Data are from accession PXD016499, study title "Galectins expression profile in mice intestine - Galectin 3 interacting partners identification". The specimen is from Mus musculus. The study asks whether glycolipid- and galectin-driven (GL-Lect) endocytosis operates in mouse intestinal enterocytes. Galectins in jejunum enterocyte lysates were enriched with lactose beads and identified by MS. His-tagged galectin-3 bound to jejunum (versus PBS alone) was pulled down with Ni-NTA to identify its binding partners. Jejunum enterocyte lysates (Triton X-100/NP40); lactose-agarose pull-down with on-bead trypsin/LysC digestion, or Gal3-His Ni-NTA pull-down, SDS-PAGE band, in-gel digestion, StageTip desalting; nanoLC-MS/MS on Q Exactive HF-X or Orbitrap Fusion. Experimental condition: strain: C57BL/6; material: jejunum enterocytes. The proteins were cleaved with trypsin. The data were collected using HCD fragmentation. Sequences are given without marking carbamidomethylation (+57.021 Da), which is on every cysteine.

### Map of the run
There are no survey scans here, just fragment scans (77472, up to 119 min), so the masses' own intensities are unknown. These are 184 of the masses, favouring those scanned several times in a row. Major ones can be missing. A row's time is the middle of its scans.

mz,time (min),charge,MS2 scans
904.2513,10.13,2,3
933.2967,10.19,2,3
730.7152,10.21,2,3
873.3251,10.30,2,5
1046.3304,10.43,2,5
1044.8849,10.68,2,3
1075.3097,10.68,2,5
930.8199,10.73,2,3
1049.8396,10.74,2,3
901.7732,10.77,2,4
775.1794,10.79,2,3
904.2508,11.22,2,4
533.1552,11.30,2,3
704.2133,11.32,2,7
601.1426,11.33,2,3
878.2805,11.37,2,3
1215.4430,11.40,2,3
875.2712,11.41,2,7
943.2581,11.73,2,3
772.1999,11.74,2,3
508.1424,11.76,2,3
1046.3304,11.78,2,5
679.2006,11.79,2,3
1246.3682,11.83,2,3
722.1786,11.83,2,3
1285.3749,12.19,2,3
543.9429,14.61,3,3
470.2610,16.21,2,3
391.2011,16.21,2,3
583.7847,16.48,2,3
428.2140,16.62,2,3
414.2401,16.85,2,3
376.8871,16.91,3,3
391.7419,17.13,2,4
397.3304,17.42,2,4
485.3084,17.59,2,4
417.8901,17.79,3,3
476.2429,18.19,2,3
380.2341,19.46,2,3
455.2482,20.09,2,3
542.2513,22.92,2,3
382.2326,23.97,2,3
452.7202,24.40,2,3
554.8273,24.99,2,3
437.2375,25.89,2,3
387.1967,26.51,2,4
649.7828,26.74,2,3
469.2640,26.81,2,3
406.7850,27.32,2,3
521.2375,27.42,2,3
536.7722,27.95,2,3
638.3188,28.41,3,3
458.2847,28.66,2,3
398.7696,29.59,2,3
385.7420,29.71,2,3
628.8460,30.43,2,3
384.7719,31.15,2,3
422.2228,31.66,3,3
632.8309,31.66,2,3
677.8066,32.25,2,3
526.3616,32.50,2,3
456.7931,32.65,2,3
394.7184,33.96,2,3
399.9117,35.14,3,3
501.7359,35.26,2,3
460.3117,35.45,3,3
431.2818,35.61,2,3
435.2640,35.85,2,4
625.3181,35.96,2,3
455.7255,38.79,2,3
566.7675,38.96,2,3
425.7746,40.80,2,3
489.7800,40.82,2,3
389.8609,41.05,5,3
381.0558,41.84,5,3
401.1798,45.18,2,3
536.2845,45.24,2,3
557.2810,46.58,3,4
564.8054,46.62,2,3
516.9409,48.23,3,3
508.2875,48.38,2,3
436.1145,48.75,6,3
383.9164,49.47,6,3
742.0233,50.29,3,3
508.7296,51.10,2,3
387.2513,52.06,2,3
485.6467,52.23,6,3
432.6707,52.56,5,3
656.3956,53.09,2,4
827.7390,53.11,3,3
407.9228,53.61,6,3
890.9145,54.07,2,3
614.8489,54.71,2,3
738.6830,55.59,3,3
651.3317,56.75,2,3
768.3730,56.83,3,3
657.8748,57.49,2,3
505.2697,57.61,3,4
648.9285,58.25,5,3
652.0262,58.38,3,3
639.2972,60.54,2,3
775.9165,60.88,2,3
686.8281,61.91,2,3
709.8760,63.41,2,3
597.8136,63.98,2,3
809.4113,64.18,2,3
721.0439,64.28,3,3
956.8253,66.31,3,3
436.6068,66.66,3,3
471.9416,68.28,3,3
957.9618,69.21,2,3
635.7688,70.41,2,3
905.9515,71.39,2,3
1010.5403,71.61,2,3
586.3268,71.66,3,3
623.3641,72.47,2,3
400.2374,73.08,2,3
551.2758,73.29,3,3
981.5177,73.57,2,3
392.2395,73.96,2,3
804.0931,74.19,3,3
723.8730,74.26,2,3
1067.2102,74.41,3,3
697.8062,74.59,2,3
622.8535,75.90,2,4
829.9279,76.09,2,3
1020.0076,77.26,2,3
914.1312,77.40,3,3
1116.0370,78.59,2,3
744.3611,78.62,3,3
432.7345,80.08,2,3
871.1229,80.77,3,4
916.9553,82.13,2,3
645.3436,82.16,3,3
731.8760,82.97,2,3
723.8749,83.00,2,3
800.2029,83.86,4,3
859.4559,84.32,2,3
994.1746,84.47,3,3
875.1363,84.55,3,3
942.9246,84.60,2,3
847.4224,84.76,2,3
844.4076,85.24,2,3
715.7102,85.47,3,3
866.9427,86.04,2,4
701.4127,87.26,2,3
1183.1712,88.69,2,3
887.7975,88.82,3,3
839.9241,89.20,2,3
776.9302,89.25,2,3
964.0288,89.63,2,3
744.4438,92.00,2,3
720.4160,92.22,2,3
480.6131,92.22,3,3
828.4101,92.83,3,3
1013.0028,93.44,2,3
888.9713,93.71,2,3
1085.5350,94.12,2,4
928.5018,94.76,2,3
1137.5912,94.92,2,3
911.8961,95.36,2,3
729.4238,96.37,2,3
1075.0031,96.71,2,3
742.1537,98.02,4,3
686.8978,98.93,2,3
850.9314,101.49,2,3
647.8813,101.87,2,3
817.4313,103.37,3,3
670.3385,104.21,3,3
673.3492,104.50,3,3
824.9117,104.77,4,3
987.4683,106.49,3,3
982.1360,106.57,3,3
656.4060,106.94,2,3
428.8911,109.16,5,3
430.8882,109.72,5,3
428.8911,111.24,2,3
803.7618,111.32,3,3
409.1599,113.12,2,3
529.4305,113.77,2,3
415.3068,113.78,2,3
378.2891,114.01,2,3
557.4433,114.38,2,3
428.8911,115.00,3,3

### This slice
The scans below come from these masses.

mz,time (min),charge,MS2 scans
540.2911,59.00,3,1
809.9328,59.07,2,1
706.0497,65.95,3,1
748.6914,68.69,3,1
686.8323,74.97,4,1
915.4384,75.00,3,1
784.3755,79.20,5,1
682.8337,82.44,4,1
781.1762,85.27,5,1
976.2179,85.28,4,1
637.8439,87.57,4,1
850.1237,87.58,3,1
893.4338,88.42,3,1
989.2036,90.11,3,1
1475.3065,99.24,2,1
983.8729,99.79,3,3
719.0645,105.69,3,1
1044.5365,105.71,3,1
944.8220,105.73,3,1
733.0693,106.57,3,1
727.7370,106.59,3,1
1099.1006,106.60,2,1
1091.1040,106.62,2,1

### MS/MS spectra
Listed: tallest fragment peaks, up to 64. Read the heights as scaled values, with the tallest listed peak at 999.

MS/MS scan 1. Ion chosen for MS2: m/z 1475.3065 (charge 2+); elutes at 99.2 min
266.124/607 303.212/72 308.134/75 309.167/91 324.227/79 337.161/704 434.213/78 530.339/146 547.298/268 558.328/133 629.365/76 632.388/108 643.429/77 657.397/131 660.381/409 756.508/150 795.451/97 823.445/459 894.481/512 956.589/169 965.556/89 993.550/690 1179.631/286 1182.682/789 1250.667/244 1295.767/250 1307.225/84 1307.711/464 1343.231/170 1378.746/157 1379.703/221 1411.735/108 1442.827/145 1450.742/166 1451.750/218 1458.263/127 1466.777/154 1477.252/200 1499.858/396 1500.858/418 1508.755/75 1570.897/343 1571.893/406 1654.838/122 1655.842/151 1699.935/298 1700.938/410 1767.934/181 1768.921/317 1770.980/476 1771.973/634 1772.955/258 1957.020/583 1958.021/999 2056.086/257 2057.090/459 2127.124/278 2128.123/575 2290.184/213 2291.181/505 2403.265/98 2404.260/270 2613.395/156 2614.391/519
Fragment ions: {"y2": 303.212, "y4": 530.339, "y5": 643.429, "y6": 756.508, "y8": 956.589, "y10": 1182.682, "y11": 1295.767, "y12": 1442.827, "y13": 1499.858, "y14": 1570.897, "y15": 1699.935, "y16": 1770.980, "y23(2+)": 1307.225, "b3": 266.124, "b4": 337.161, "b5": 434.213, "b6": 547.298, "b7": 660.381, "b8": 823.445, "b9": 894.481, "b10": 993.550, "b11": 1179.631, "b12": 1250.667, "b13": 1379.703, "b14": 1450.742, "b16": 1654.838, "b17": 1767.934, "a4": 309.167, "a7": 632.388, "a8": 795.451, "a10": 965.556, "parent-NH3(2+)": 1466.777, "int PIL": 324.227, "int PILYA": 558.328, "int PILYAV": 657.397, "b14 M+1": 1451.750, "y13 M+1": 1500.858, "y14 M+1": 1571.893, "b16 M+1": 1655.842, "y15 M+1": 1700.938, "y16 M+1": 1771.973}
Suggested sequence: GHAAPILYAVWAEAGFLPEAELLNLRK - 0.99

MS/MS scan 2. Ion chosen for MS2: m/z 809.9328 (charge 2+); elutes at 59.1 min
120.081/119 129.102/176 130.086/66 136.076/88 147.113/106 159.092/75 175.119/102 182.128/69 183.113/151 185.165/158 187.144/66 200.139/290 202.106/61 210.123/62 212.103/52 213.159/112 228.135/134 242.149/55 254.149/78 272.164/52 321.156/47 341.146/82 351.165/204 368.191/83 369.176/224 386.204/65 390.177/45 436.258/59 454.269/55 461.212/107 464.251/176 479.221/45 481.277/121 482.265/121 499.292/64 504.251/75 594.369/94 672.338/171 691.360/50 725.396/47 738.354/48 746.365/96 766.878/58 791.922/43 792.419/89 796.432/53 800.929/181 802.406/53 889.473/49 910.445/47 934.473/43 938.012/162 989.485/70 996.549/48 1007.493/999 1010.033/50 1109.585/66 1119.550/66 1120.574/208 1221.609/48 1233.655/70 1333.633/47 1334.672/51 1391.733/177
Fragment ions: {"y1": 147.113, "y6": 672.338, "y8": 910.445, "y9": 1007.493, "y9(2+)": 504.251, "y10": 1120.574, "y11": 1233.655, "y13": 1391.733, "b2": 228.135, "b4": 386.204, "b5": 499.292, "y1-H2O": 129.102, "y1-NH3": 130.086, "y9-H2O": 989.485, "b2-H2O": 210.123, "b4-H2O": 368.191, "b4-NH3": 369.176, "b5-H2O": 481.277, "b5-NH3": 482.265, "b6-H2O": 594.369, "a2": 200.139, "parent-H2O(2+)": 800.929, "immonium F": 120.081}
Suggested sequence: QVGTLIPTHGFSSFK - 0.99

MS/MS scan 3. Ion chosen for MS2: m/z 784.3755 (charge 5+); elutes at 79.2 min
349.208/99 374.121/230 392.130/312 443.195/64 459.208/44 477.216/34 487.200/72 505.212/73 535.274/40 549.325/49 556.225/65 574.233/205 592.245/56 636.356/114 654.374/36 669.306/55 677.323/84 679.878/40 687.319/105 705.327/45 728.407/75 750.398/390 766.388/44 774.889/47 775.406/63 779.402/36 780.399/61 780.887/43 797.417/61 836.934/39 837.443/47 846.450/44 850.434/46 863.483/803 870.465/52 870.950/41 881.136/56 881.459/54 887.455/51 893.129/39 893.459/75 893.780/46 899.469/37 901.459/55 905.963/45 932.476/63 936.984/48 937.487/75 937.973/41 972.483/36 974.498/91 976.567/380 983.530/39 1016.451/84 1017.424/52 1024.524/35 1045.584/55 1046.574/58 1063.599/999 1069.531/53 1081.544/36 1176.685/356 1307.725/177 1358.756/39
Fragment ions: {"y12(2+)": 780.399, "y13(2+)": 836.934, "y14(2+)": 901.459, "y15(2+)": 936.984, "y16(2+)": 972.483, "b11-H2O": 983.530, "y13(2+) M+1": 837.443, "y15(2+) M+1": 937.487}
Suggested sequence: ISSIQATTAAGSGHPTSCCSAAEIMAVLFFHTM(ox)RYK - 0.30; alternatively ISSIQATTAAGSGHPTSCCSAAEIM(ox)AVLFFHTMRYK - 0.30

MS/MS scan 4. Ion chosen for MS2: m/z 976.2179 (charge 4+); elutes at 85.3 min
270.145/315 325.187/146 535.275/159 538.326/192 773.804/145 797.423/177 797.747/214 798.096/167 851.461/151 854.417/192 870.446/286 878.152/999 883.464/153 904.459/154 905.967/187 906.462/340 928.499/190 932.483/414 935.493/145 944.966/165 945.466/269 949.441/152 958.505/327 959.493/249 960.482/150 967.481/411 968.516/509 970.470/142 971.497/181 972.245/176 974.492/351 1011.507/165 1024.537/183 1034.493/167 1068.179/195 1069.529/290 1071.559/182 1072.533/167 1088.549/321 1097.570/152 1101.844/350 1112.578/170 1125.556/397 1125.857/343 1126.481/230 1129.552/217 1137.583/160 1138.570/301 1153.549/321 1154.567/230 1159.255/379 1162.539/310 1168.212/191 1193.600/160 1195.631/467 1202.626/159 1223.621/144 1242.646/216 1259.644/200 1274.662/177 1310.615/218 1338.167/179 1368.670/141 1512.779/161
Fragment ions: {"y8": 1129.552, "y9": 1242.646, "y22(2+)": 1310.615, "b12": 1088.549, "b3-H2O": 270.145}
Suggested sequence: ISSIQATTAAGSGHPTSCCSAAEIMAVLFFHTMRYK - 0.60

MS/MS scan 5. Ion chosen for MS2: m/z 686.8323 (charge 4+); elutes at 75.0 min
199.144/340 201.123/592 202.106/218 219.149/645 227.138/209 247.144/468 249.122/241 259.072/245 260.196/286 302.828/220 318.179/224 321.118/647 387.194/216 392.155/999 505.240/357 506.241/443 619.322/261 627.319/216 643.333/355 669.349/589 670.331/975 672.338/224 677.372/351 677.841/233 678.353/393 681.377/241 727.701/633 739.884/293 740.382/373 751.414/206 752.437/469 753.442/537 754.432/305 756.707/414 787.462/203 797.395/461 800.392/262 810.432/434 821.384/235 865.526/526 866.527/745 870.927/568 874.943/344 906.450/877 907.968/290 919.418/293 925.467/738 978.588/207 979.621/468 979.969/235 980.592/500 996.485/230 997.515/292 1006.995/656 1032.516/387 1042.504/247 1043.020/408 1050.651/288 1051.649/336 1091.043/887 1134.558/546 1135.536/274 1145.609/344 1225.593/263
Fragment ions: {"y11(2+)": 681.377, "y14(2+)": 874.943, "y15(2+)": 925.467, "y16(2+)": 1006.995, "y18(2+)": 1091.043, "y18(3+)": 727.701, "y19(2+)": 1134.558, "y19(3+)": 756.707, "b2": 201.123}
Suggested sequence: TVEM(ox)SPAYTEEELKRFEEELAAR - 0.90

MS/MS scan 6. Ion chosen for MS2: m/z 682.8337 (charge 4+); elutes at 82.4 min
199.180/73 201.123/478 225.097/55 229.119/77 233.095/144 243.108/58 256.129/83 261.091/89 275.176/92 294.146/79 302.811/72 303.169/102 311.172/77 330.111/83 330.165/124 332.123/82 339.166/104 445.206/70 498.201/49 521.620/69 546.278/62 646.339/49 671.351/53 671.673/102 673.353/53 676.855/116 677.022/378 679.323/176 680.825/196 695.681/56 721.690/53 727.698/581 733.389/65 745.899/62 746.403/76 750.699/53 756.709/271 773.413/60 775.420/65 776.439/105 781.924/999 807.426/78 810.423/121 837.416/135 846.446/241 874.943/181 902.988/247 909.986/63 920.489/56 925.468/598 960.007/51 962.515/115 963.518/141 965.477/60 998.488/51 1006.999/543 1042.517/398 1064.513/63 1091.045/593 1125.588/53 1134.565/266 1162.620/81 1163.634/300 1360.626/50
Against scan 5, the neutral mass is about 15.99 Da lighter. Shared peaks include that scan's b2, y14(2+), y15(2+), y16(2+), y18(2+), y18(3+), y19(2+) and y19(3+).
Fragment ions: {"y12(2+)": 745.899, "y13(2+)": 810.423, "y14(2+)": 874.943, "y15(2+)": 925.468, "y16(2+)": 1006.999, "y16(3+)": 671.673, "y17(2+)": 1042.517, "y18(2+)": 1091.045, "y18(3+)": 727.698, "y19(2+)": 1134.565, "y19(3+)": 756.709, "b2": 201.123, "b3": 330.165, "y16-NH3(2+)": 998.488, "int VE": 229.119, "int EM-CO": 233.095, "int SPA": 256.129, "int EM": 261.091, "y12(2+) M+1": 746.403}
Suggested sequence: TVEMSPAYTEEELKRFEEELAAR - 0.90

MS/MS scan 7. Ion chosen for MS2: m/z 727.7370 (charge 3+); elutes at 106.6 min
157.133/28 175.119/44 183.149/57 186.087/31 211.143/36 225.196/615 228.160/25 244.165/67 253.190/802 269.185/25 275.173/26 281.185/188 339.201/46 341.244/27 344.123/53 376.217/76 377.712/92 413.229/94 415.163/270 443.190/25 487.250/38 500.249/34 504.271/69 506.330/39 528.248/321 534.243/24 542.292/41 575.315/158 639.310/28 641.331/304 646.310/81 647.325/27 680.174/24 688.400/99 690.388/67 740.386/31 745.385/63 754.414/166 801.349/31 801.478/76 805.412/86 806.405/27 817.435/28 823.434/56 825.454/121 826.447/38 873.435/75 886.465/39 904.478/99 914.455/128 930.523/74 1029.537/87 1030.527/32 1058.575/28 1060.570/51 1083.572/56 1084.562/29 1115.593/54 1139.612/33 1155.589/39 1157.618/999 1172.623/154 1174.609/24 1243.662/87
Fragment ions: {"y2": 275.173, "y3": 376.217, "y4": 504.271, "y5": 575.315, "y6": 688.400, "y7": 801.478, "y8": 930.523, "y9": 1058.575, "y10": 1115.593, "y11": 1172.623, "y12": 1243.662, "b3": 344.123, "b4": 415.163, "b5": 528.248, "b6": 641.331, "b7": 754.414, "b8": 825.454, "y4-NH3": 487.250, "y11-NH3": 1155.589, "a5": 500.249, "int AGG": 186.087}
Suggested sequence: (+26)-MADAIILAIAGGQELLAQTQK - 0.90

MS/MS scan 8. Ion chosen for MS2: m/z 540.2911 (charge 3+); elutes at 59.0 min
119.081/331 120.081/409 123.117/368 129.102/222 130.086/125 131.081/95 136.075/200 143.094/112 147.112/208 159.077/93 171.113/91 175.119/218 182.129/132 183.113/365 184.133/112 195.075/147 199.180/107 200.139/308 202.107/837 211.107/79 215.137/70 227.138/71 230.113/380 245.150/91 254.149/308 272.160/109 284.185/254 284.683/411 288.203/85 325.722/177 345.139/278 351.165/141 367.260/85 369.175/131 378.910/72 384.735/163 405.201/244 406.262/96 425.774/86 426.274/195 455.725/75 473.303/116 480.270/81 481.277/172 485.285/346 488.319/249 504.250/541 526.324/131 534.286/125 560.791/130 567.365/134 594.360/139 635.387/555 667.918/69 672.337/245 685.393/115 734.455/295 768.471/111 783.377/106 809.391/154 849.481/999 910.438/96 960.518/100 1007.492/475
The same neutral mass as scan 2, in a different charge state and at about the same time. Shared peaks include that scan's y1, y6, y8, y9 and y9(2+).
Fragment ions: {"y1": 147.112, "y6": 672.337, "y7": 809.391, "y7(2+)": 405.201, "y8": 910.438, "y8(2+)": 455.725, "y9": 1007.492, "y9(2+)": 504.250, "y10(2+)": 560.791, "y1-H2O": 129.102, "y1-NH3": 130.086, "b2-NH3": 211.107, "b4-NH3": 369.175, "b5-H2O": 481.277, "b6-H2O": 594.360, "a2": 200.139, "parent-H2O(3+)": 534.286, "int GTL-H2O": 254.149, "int GTL": 272.160, "immonium F": 120.081}
Suggested sequence: QVGTLIPTHGFSSFK - 0.90

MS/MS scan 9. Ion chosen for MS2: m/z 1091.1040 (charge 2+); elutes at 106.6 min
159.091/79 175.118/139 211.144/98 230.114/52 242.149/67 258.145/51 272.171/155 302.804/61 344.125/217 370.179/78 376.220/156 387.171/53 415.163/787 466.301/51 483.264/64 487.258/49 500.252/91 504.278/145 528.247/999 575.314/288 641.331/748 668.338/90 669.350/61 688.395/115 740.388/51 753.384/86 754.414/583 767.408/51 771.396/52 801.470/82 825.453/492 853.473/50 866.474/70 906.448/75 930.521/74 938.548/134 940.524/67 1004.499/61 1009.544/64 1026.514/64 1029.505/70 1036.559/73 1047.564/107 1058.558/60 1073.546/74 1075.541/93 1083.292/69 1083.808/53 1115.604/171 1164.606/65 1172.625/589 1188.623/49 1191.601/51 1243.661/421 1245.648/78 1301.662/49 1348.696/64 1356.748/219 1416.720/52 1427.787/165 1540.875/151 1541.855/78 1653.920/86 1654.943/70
Same neutral mass as scan 7, at another charge and at about the same time. Shared peaks include that scan's y4, y5, y6, y7, y8, y10, y11 and y12.
Fragment ions: {"y3": 376.220, "y4": 504.278, "y5": 575.314, "y6": 688.395, "y7": 801.470, "y8": 930.521, "y10": 1115.604, "y11": 1172.625, "y12": 1243.661, "y13": 1356.748, "y14": 1427.787, "y15": 1540.875, "b3": 344.125, "b4": 415.163, "b5": 528.247, "b6": 641.331, "b7": 754.414, "b8": 825.453, "b9": 938.548, "y2-NH3": 258.145, "y4-NH3": 487.258, "a4": 387.171, "a5": 500.252, "int QT": 230.114, "int IAG": 242.149}
Suggested sequence: (+26)-MADAIILAIAGGQELLAQTQK - 0.90

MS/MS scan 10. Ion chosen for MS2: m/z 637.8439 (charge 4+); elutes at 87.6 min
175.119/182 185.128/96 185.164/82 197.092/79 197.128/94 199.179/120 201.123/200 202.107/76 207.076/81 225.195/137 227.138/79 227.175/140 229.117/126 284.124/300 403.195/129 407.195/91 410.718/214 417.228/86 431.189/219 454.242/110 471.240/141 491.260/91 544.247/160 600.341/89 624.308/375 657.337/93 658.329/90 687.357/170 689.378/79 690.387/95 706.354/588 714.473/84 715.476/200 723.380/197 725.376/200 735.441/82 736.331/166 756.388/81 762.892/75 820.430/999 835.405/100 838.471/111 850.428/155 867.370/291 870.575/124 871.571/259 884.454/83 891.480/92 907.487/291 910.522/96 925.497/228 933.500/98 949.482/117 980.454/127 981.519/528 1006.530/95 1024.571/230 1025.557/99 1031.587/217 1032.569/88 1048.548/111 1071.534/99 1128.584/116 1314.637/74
Fragment ions: {"y3": 407.195, "y4": 544.247, "y5": 657.337, "y7": 884.454, "y8": 981.519, "y8(2+)": 491.260, "y9": 1128.584, "y11": 1314.637, "y12(2+)": 706.354, "y12(3+)": 471.240, "y13(2+)": 762.892, "b2": 229.117, "b7": 725.376, "b8": 838.471, "b9": 925.497, "b10": 1024.571, "b9-H2O": 907.487, "b9-H2O(2+)": 454.242, "a2": 201.123, "int PGE": 284.124, "int PGEF": 431.189}
Suggested sequence: LDGKPDVLSVLPGEFPNLLHMEK - 0.99
Apparently also in the isolation window: LAM(ox)QEFMILPVGASSFR/3 at m/z 638.33, with y1 175.119, b2 185.128, y6 624.308, y7 723.380, b6 736.331, y8 820.430, b7 867.370, b8 980.454

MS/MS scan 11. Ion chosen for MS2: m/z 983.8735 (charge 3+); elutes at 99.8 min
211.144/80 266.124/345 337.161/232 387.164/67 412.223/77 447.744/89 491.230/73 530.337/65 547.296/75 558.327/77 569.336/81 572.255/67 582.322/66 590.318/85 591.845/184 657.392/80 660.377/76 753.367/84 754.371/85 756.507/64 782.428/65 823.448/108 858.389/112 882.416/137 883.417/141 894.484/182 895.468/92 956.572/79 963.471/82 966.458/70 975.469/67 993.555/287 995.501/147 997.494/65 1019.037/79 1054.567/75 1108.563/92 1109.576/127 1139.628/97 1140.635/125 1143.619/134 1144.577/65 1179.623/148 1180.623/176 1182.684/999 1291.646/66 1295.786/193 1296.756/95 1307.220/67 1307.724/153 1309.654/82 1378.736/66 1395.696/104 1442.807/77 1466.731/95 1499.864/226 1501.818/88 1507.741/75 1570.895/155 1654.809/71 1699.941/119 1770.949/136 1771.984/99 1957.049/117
Same neutral mass as scan 1, in a different charge state. Recurring here: scan 1's y8, y10, y11, y13, y14, y15, y16 and y23(2+).
Fragment ions: {"y4": 530.337, "y6": 756.507, "y8": 956.572, "y10": 1182.684, "y10(2+)": 591.845, "y11": 1295.786, "y13": 1499.864, "y14": 1570.895, "y15": 1699.941, "y16": 1770.949, "y17": 1957.049, "y23(2+)": 1307.220, "b3": 266.124, "b4": 337.161, "b6": 547.296, "b7": 660.377, "b8": 823.448, "b8(2+)": 412.223, "b9": 894.484, "b9(2+)": 447.744, "b10": 993.555, "b11": 1179.623, "b11(2+)": 590.318, "b15": 1507.741, "b16": 1654.809, "b19(2+)": 997.494, "int PI": 211.144, "int WAE": 387.164, "int PILYA": 558.327, "int PILYAV": 657.392, "b11 M+1": 1180.623, "y23(2+) M+1": 1307.724}
Suggested sequence: GHAAPILYAVWAEAGFLPEAELLNLRK - 0.99

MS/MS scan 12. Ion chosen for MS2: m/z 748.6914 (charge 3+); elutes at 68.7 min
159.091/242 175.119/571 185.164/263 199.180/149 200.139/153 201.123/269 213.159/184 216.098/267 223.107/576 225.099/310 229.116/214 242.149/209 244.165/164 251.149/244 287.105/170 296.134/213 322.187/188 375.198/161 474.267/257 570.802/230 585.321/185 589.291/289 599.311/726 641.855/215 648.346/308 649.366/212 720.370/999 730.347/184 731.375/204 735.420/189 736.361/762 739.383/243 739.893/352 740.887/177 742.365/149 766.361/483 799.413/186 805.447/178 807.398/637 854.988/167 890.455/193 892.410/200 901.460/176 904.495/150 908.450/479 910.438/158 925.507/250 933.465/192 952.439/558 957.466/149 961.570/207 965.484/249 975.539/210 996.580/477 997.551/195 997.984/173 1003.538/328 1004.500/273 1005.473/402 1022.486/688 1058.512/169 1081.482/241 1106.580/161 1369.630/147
Fragment ions: {"y1": 175.119, "y6": 766.361, "y7": 952.439, "y8": 1081.482, "y15(2+)": 933.465, "b5": 648.346, "y15-CH4SO(2+)": 901.460, "a2": 223.107, "immonium W": 159.091}
Suggested sequence: SYQLRPGTM(ox)IEWGNYWAR - 0.20; alternatively SYQLRP(ox)GTMIEWGNYWAR - 0.20

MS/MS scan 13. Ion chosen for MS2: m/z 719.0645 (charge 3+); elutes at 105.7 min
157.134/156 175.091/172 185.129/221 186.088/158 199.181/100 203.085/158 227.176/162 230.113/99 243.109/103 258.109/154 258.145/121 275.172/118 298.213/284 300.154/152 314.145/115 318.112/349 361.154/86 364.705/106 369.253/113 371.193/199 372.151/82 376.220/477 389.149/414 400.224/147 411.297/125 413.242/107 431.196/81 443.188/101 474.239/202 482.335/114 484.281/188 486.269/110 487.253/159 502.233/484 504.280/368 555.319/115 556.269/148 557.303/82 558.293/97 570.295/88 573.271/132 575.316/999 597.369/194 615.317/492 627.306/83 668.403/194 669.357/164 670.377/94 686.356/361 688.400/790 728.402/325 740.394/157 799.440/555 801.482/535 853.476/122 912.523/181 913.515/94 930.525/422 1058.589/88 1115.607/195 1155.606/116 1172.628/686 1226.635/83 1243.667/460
Compared with scan 7, this peptide measures about 26.02 Da lighter. Recurring here: that scan's y5, y6, y7, y8, y9, y10, y11 and y12. Shifted by that mass: that scan's b3 to 318.112, b4 to 389.149, b5 to 502.233, b6 to 615.317, b7 to 728.402.
Fragment ions: {"y2": 275.172, "y3": 376.220, "y4": 504.280, "y5": 575.316, "y6": 688.400, "y7": 801.482, "y8": 930.525, "y9": 1058.589, "y10": 1115.607, "y11": 1172.628, "y12": 1243.667, "b2": 203.085, "b3": 318.112, "b4": 389.149, "b5": 502.233, "b6": 615.317, "b7": 728.402, "b8": 799.440, "b9": 912.523, "y2-NH3": 258.145, "y4-H2O": 486.269, "y4-NH3": 487.253, "y5-H2O": 557.303, "y5-NH3": 558.293, "y11-NH3": 1155.606, "y12-NH3": 1226.635, "a2": 175.091, "a4": 361.154, "a5": 474.239, "int AI-CO": 157.134, "int AI": 185.129, "int GQ": 186.088, "int II-CO": 199.181, "int II": 227.176, "int QT": 230.113, "int GGQ": 243.109, "int QE": 258.109, "int AII": 298.213, "int DAI": 300.154, "int AGGQ": 314.145, "int LAIA": 369.253, "int QEL": 371.193, "int GGQE": 372.151, "int AIIL": 411.297, "int DAII": 413.242, "int QELL": 484.281}
Suggested sequence: MADAIILAIAGGQELLAQTQK - 0.99

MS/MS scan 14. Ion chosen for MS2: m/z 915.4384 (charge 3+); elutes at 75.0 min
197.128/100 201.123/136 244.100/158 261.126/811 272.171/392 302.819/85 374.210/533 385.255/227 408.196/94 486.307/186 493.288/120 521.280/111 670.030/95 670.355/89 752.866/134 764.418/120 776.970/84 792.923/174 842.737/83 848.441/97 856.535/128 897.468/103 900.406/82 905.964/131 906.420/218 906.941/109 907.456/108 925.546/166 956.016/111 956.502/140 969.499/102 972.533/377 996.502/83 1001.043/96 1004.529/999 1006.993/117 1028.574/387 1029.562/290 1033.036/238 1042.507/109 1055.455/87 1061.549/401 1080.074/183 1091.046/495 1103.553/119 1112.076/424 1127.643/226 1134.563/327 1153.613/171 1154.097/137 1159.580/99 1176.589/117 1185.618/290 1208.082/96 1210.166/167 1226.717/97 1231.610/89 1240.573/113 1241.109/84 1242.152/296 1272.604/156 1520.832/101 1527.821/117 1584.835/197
The same neutral mass as scan 5, at another charge and at about the same time. Recurring here: scan 5's b2, y16(2+), y18(2+) and y19(2+).
Fragment ions: {"y16(2+)": 1006.993, "y17(2+)": 1042.507, "y18(2+)": 1091.046, "y19(2+)": 1134.563, "y20(2+)": 1208.082, "y21(2+)": 1272.604, "b2": 201.123, "y6-H2O": 670.355, "y9-NH3": 1103.553}
Suggested sequence: TVEM(ox)SPAYTEEELKRFEEELAAR - 0.90
Apparently also in the isolation window: IM(ox)LFTGGPPTQGPGM(ox)VVGDELKTPIR/3 at m/z 915.15, with b2 261.126, b3 374.210, y3 385.255, y4 486.307, b4 521.280, y9 1028.574, y10 1127.643, b11 1159.580, y11 1226.717, y14 1527.821, y15 1584.835

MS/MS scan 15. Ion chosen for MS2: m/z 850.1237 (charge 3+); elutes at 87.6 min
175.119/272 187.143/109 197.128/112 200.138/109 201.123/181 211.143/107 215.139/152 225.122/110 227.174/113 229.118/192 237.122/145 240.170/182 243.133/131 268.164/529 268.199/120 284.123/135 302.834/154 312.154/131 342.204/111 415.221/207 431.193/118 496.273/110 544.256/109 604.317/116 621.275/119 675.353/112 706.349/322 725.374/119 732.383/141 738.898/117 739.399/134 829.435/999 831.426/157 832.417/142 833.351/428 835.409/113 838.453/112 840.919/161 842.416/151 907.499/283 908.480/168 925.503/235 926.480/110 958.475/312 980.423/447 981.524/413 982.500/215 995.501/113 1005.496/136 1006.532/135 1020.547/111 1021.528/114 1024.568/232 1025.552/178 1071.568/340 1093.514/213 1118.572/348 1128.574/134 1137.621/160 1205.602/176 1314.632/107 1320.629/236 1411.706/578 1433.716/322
The same neutral mass as scan 10, in a different charge state and at about the same time. Shared peaks include that scan's b8, b9, b10, y4, y8, y9, y11 and y12(2+).
Fragment ions: {"y4": 544.256, "y8": 981.524, "y9": 1128.574, "y11": 1314.632, "y12": 1411.706, "y12(2+)": 706.349, "b2": 229.118, "b7": 725.374, "b8": 838.453, "b9": 925.503, "b10": 1024.568, "b20(2+)": 1071.568, "b9-H2O": 907.499, "b9-NH3": 908.480, "b10-H2O": 1006.532, "a2": 201.123, "int LPG": 268.164, "int PGE": 284.123, "int PDV": 312.154, "int PGEF": 431.193}
Suggested sequence: LDGKPDVLSVLPGEFPNLLHMEK - 0.99

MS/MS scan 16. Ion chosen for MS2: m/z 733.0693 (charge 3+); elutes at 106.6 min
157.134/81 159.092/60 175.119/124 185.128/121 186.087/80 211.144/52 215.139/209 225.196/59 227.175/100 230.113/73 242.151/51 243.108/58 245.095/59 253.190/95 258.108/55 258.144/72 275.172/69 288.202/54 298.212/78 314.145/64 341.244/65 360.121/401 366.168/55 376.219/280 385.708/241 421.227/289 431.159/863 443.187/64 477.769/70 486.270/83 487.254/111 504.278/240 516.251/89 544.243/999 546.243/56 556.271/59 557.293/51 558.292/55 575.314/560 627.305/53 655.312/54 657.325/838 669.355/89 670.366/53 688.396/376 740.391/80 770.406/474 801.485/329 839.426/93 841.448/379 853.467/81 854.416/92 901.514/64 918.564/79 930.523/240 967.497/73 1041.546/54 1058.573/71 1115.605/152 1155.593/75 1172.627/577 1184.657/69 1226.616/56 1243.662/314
Against scan 9, this peptide measures about 15.99 Da heavier. The peaks in common include that scan's y4, y5, y6, y7, y8, y10, y11 and y12. Shifted by that mass: that scan's b3 to 360.121, b4 to 431.159, b5 to 544.243, b6 to 657.325, b7 to 770.406.
Fragment ions: {"y2": 275.172, "y3": 376.219, "y4": 504.278, "y5": 575.314, "y6": 688.396, "y7": 801.485, "y8": 930.523, "y9": 1058.573, "y10": 1115.605, "y11": 1172.627, "y12": 1243.662, "b2": 245.095, "b3": 360.121, "b4": 431.159, "b5": 544.243, "b6": 657.325, "b7": 770.406, "b8": 841.448, "y2-NH3": 258.144, "y4-H2O": 486.270, "y4-NH3": 487.254, "y5-NH3": 558.292, "y11-NH3": 1155.593, "y13-NH3(2+)": 670.366, "a5": 516.251, "int AI-CO": 157.134, "int AI": 185.128, "int GQ": 186.087, "int II": 227.175, "int QT": 230.113, "int IAG": 242.151, "int GGQ": 243.108, "int QE": 258.108, "int AII": 298.212, "int AGGQ": 314.145}
Suggested sequence: (+26)-M(ox)ADAIILAIAGGQELLAQTQK - 0.90

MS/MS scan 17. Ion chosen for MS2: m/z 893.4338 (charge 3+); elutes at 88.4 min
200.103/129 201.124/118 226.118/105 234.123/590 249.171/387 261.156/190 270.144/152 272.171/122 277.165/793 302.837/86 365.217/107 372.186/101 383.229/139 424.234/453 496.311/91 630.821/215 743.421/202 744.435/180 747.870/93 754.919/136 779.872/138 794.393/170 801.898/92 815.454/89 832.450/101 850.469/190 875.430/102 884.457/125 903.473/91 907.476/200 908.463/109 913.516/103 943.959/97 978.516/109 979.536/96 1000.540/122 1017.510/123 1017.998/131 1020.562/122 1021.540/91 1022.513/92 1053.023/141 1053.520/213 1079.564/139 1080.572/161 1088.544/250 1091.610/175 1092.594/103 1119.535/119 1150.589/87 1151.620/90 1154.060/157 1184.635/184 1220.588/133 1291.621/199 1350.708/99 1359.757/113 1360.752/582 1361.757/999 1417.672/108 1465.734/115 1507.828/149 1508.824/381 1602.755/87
Fragment ions: {"y2": 272.171, "y6": 794.393, "y7": 907.476, "y8": 1020.562, "y9": 1091.610, "y11": 1350.708, "y12": 1465.734, "y13": 1602.755, "y13(2+)": 801.898, "y16(2+)": 943.959, "y17(2+)": 1017.510, "y18(2+)": 1053.023, "y19(2+)": 1088.544, "y20(2+)": 1154.060, "b4": 372.186, "b3-H2O": 226.118, "y18(2+) M+1": 1053.520}
Suggested sequence: TAAQMAAFVGQHDCVAIINNFFPR - 0.99

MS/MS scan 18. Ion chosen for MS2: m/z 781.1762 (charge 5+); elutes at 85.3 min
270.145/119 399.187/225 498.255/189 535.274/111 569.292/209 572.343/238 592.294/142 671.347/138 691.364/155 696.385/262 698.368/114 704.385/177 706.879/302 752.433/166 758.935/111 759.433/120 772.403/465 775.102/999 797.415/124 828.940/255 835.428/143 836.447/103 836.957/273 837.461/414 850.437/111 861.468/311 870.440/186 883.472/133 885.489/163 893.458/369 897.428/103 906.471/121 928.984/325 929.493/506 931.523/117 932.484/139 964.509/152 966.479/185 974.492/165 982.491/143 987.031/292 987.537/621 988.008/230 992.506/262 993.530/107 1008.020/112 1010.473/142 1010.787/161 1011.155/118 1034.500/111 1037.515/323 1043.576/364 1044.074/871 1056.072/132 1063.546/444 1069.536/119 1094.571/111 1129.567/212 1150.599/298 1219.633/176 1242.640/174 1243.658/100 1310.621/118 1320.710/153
Fragment ions: {"y5": 698.368, "y6": 835.428, "y7": 982.491, "y8": 1129.567, "y9": 1242.640, "y11(2+)": 706.879, "y12(2+)": 772.403, "y13(2+)": 828.940, "y14(2+)": 893.458, "y15(2+)": 928.984, "y16(2+)": 964.509, "y17(2+)": 1008.020, "y22(2+)": 1310.621, "y27(3+)": 1010.473, "b3-H2O": 270.145, "y15(2+) M+1": 929.493}
Suggested sequence: ISSIQATTAAGSGHPTSCCSAAEIMAVLFFHTMRYK - 0.90
Apparently also in the isolation window: DAIKPNLMQTLEGTPVFVHAGPFANIAHGNSSIIADR/5 at m/z 781.21, with b7 752.433, b8 883.472, y9 932.484, y10 1069.536

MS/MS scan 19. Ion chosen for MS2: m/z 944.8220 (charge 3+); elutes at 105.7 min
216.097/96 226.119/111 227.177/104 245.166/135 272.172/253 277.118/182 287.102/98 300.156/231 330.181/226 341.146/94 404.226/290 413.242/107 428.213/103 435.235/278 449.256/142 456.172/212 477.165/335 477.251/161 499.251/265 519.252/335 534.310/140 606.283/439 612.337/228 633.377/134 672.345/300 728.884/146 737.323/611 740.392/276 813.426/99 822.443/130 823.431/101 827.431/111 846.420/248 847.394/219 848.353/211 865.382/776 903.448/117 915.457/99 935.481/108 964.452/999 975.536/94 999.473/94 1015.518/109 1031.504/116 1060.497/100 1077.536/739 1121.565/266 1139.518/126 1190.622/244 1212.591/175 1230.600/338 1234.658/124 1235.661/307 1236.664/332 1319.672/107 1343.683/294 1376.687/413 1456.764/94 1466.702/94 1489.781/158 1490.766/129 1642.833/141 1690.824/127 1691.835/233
Fragment ions: {"y3": 404.226, "y4": 519.252, "y5": 606.283, "y6": 737.323, "y7": 865.382, "y8": 964.452, "y9": 1077.536, "y10": 1190.622, "y11": 1319.672, "y12": 1376.687, "y13": 1489.781, "b3": 300.156, "b4": 428.213, "b5": 499.251, "b6": 612.337, "b7": 740.392, "b8": 827.431, "b10": 1015.518, "b12": 1230.600, "b13": 1343.683, "b14": 1456.764, "b16": 1642.833, "y7-NH3": 848.353, "b12-H2O": 1212.591, "int QS": 216.097, "int IL": 227.177, "int ILGE": 413.242}
Suggested sequence: IGEQALQSSTSQILGEILVQMSDTQR - 0.99

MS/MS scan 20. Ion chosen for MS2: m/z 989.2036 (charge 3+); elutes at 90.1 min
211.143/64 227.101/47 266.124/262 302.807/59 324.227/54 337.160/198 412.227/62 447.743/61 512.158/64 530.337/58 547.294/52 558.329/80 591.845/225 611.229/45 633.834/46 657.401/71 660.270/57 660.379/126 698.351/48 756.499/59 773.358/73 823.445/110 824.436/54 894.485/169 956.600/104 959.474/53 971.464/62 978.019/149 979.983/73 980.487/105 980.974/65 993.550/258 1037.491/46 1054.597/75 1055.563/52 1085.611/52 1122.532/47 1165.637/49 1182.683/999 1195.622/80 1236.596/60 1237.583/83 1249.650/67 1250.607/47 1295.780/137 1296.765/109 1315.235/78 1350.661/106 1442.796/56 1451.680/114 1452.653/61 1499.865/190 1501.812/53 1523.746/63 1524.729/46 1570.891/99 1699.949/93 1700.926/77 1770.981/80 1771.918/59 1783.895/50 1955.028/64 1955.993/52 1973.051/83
Compared with scan 11, the neutral mass is about 15.99 Da heavier. Shared peaks include scan 11's y6, y10, y10(2+), y11, y13, y14, y15 and y16. Moved by the same mass, divided by the ion's charge: that scan's b11 to 1195.622, b15 to 1523.746, y17 to 1973.051, y23(2+) to 1315.235.
Fragment ions: {"y4": 530.337, "y6": 756.499, "y8": 956.600, "y9": 1085.611, "y10": 1182.683, "y10(2+)": 591.845, "y11": 1295.780, "y13": 1499.865, "y14": 1570.891, "y15": 1699.949, "y16": 1770.981, "y17": 1973.051, "y23(2+)": 1315.235, "b3": 266.124, "b4": 337.160, "b6": 547.294, "b7": 660.379, "b8": 823.445, "b8(2+)": 412.227, "b9": 894.485, "b9(2+)": 447.743, "b10": 993.550, "b11": 1195.622, "b12(2+)": 633.834, "b13(2+)": 698.351, "b15": 1523.746, "b17": 1783.895, "y10-NH3": 1165.637, "y17-H2O": 1955.028, "y17-NH3": 1955.993, "y17-H2O(2+)": 978.019, "int PI": 211.143, "int PE": 227.101, "int PIL": 324.227, "int PILYA": 558.329}
Suggested sequence: GHAAPILYAVW(ox)AEAGFLPEAELLNLRK - 0.90

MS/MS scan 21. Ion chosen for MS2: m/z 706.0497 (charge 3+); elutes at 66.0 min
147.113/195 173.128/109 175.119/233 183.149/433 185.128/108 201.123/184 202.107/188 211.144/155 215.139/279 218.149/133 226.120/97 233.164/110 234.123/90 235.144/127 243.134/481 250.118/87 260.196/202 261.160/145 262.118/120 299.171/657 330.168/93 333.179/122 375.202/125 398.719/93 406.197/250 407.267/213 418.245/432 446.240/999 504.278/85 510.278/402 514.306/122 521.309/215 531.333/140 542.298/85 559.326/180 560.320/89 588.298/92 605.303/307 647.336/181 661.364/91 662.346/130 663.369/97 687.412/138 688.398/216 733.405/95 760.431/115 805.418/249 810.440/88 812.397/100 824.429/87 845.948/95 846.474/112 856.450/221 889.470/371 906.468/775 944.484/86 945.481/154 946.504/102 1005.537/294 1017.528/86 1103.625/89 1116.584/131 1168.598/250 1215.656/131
Fragment ions: {"y4": 510.278, "y5": 647.336, "y6": 760.431, "y8": 1017.528, "y9": 1116.584, "y10": 1215.656, "y13(2+)": 810.440, "y14(2+)": 845.948, "y15(2+)": 889.470, "b3": 226.120}
Suggested sequence: GAPISAYQIVVEQLHPHRT - 0.90

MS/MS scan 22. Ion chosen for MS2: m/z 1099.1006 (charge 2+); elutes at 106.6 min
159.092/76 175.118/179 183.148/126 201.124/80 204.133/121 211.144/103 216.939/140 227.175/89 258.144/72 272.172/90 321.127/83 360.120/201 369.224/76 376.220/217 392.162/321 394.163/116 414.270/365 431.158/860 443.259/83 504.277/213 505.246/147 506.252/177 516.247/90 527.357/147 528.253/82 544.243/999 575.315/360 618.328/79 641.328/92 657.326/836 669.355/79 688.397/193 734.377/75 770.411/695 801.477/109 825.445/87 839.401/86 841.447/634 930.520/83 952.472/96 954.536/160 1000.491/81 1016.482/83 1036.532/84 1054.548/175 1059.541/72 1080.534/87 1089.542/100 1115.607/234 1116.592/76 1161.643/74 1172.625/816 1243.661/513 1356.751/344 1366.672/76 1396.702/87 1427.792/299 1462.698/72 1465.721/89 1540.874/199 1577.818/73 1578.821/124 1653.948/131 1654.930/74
The same neutral mass as scan 16, in a different charge state and at about the same time. The peaks in common include scan 16's y4, y5, y6, y7, y8, y10, y11 and y12.
Fragment ions: {"y3": 376.220, "y4": 504.277, "y5": 575.315, "y6": 688.397, "y7": 801.477, "y8": 930.520, "y10": 1115.607, "y11": 1172.625, "y12": 1243.661, "y13": 1356.751, "y14": 1427.792, "y15": 1540.874, "y16": 1653.948, "b3": 360.120, "b4": 431.158, "b5": 544.243, "b6": 657.326, "b7": 770.411, "b8": 841.447, "b9": 954.536, "b14": 1396.702, "y2-NH3": 258.144, "a5": 516.247, "int II": 227.175}
Suggested sequence: (+26)-M(ox)ADAIILAIAGGQELLAQTQK - 0.90

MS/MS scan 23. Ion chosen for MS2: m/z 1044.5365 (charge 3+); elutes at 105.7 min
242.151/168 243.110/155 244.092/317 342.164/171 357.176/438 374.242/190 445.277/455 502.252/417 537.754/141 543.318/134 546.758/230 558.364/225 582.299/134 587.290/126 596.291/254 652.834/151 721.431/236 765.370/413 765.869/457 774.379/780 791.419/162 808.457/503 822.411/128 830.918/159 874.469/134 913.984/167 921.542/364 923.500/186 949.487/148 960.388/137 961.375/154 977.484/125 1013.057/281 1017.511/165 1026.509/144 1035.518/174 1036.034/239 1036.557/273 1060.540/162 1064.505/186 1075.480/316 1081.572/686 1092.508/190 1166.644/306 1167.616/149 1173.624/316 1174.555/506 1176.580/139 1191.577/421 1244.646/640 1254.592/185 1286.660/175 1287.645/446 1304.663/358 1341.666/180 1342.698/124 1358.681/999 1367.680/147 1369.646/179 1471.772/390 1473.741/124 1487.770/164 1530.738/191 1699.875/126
Fragment ions: {"y3": 374.242, "y4": 445.277, "y5": 558.364, "y6": 721.431, "y7": 808.457, "y8": 921.542, "y9": 1081.572, "y10": 1244.646, "y11": 1358.681, "y12": 1471.772, "y14": 1699.875, "b2": 243.110, "b7": 791.419, "b9": 977.484, "b10": 1092.508, "b10(2+)": 546.758, "b11": 1191.577, "b11(2+)": 596.291, "b12": 1304.663, "b12(2+)": 652.834, "b14(2+)": 774.379, "b15(2+)": 830.918, "y11-NH3": 1341.666, "b10-NH3": 1075.480, "b10-H2O(2+)": 537.754, "b11-NH3": 1174.555, "b11-H2O(2+)": 587.290, "b12-H2O": 1286.660, "b12-NH3": 1287.645, "b14-NH3": 1530.738, "b14-H2O(2+)": 765.370, "b14-NH3(2+)": 765.869, "b15-NH3(2+)": 822.411, "b18-NH3(2+)": 1017.511, "a9": 949.487, "int IQ": 242.151, "int QD": 244.092, "int IQD": 357.176}
Suggested sequence: QNIQGHLGEDVIQDLINYCLSYIANIK - 0.99

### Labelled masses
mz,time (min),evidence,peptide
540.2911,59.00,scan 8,QVGTLIPTHGFSSFK
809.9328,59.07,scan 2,QVGTLIPTHGFSSFK
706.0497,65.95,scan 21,GAPISAYQIVVEQLHPHRT
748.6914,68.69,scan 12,SYQLRPGTM(ox)IEWGNYWAR (only a guess)
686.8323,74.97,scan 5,TVEM(ox)SPAYTEEELKRFEEELAAR
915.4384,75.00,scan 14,TVEM(ox)SPAYTEEELKRFEEELAAR
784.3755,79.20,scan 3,ISSIQATTAAGSGHPTSCCSAAEIMAVLFFHTM(ox)RYK (only a guess)
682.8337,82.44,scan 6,TVEMSPAYTEEELKRFEEELAAR
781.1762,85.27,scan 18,ISSIQATTAAGSGHPTSCCSAAEIMAVLFFHTMRYK
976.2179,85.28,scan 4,ISSIQATTAAGSGHPTSCCSAAEIMAVLFFHTMRYK (uncertain)
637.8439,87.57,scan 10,LDGKPDVLSVLPGEFPNLLHMEK
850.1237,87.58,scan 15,LDGKPDVLSVLPGEFPNLLHMEK
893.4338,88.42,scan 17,TAAQMAAFVGQHDCVAIINNFFPR
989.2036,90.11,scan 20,GHAAPILYAVW(ox)AEAGFLPEAELLNLRK
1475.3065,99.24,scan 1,GHAAPILYAVWAEAGFLPEAELLNLRK
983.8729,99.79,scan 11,GHAAPILYAVWAEAGFLPEAELLNLRK
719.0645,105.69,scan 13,MADAIILAIAGGQELLAQTQK
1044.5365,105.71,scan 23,QNIQGHLGEDVIQDLINYCLSYIANIK
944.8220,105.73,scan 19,IGEQALQSSTSQILGEILVQMSDTQR
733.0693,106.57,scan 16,(+26)-M(ox)ADAIILAIAGGQELLAQTQK
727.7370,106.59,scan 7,(+26)-MADAIILAIAGGQELLAQTQK
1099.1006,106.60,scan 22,(+26)-M(ox)ADAIILAIAGGQELLAQTQK
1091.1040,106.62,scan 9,(+26)-MADAIILAIAGGQELLAQTQK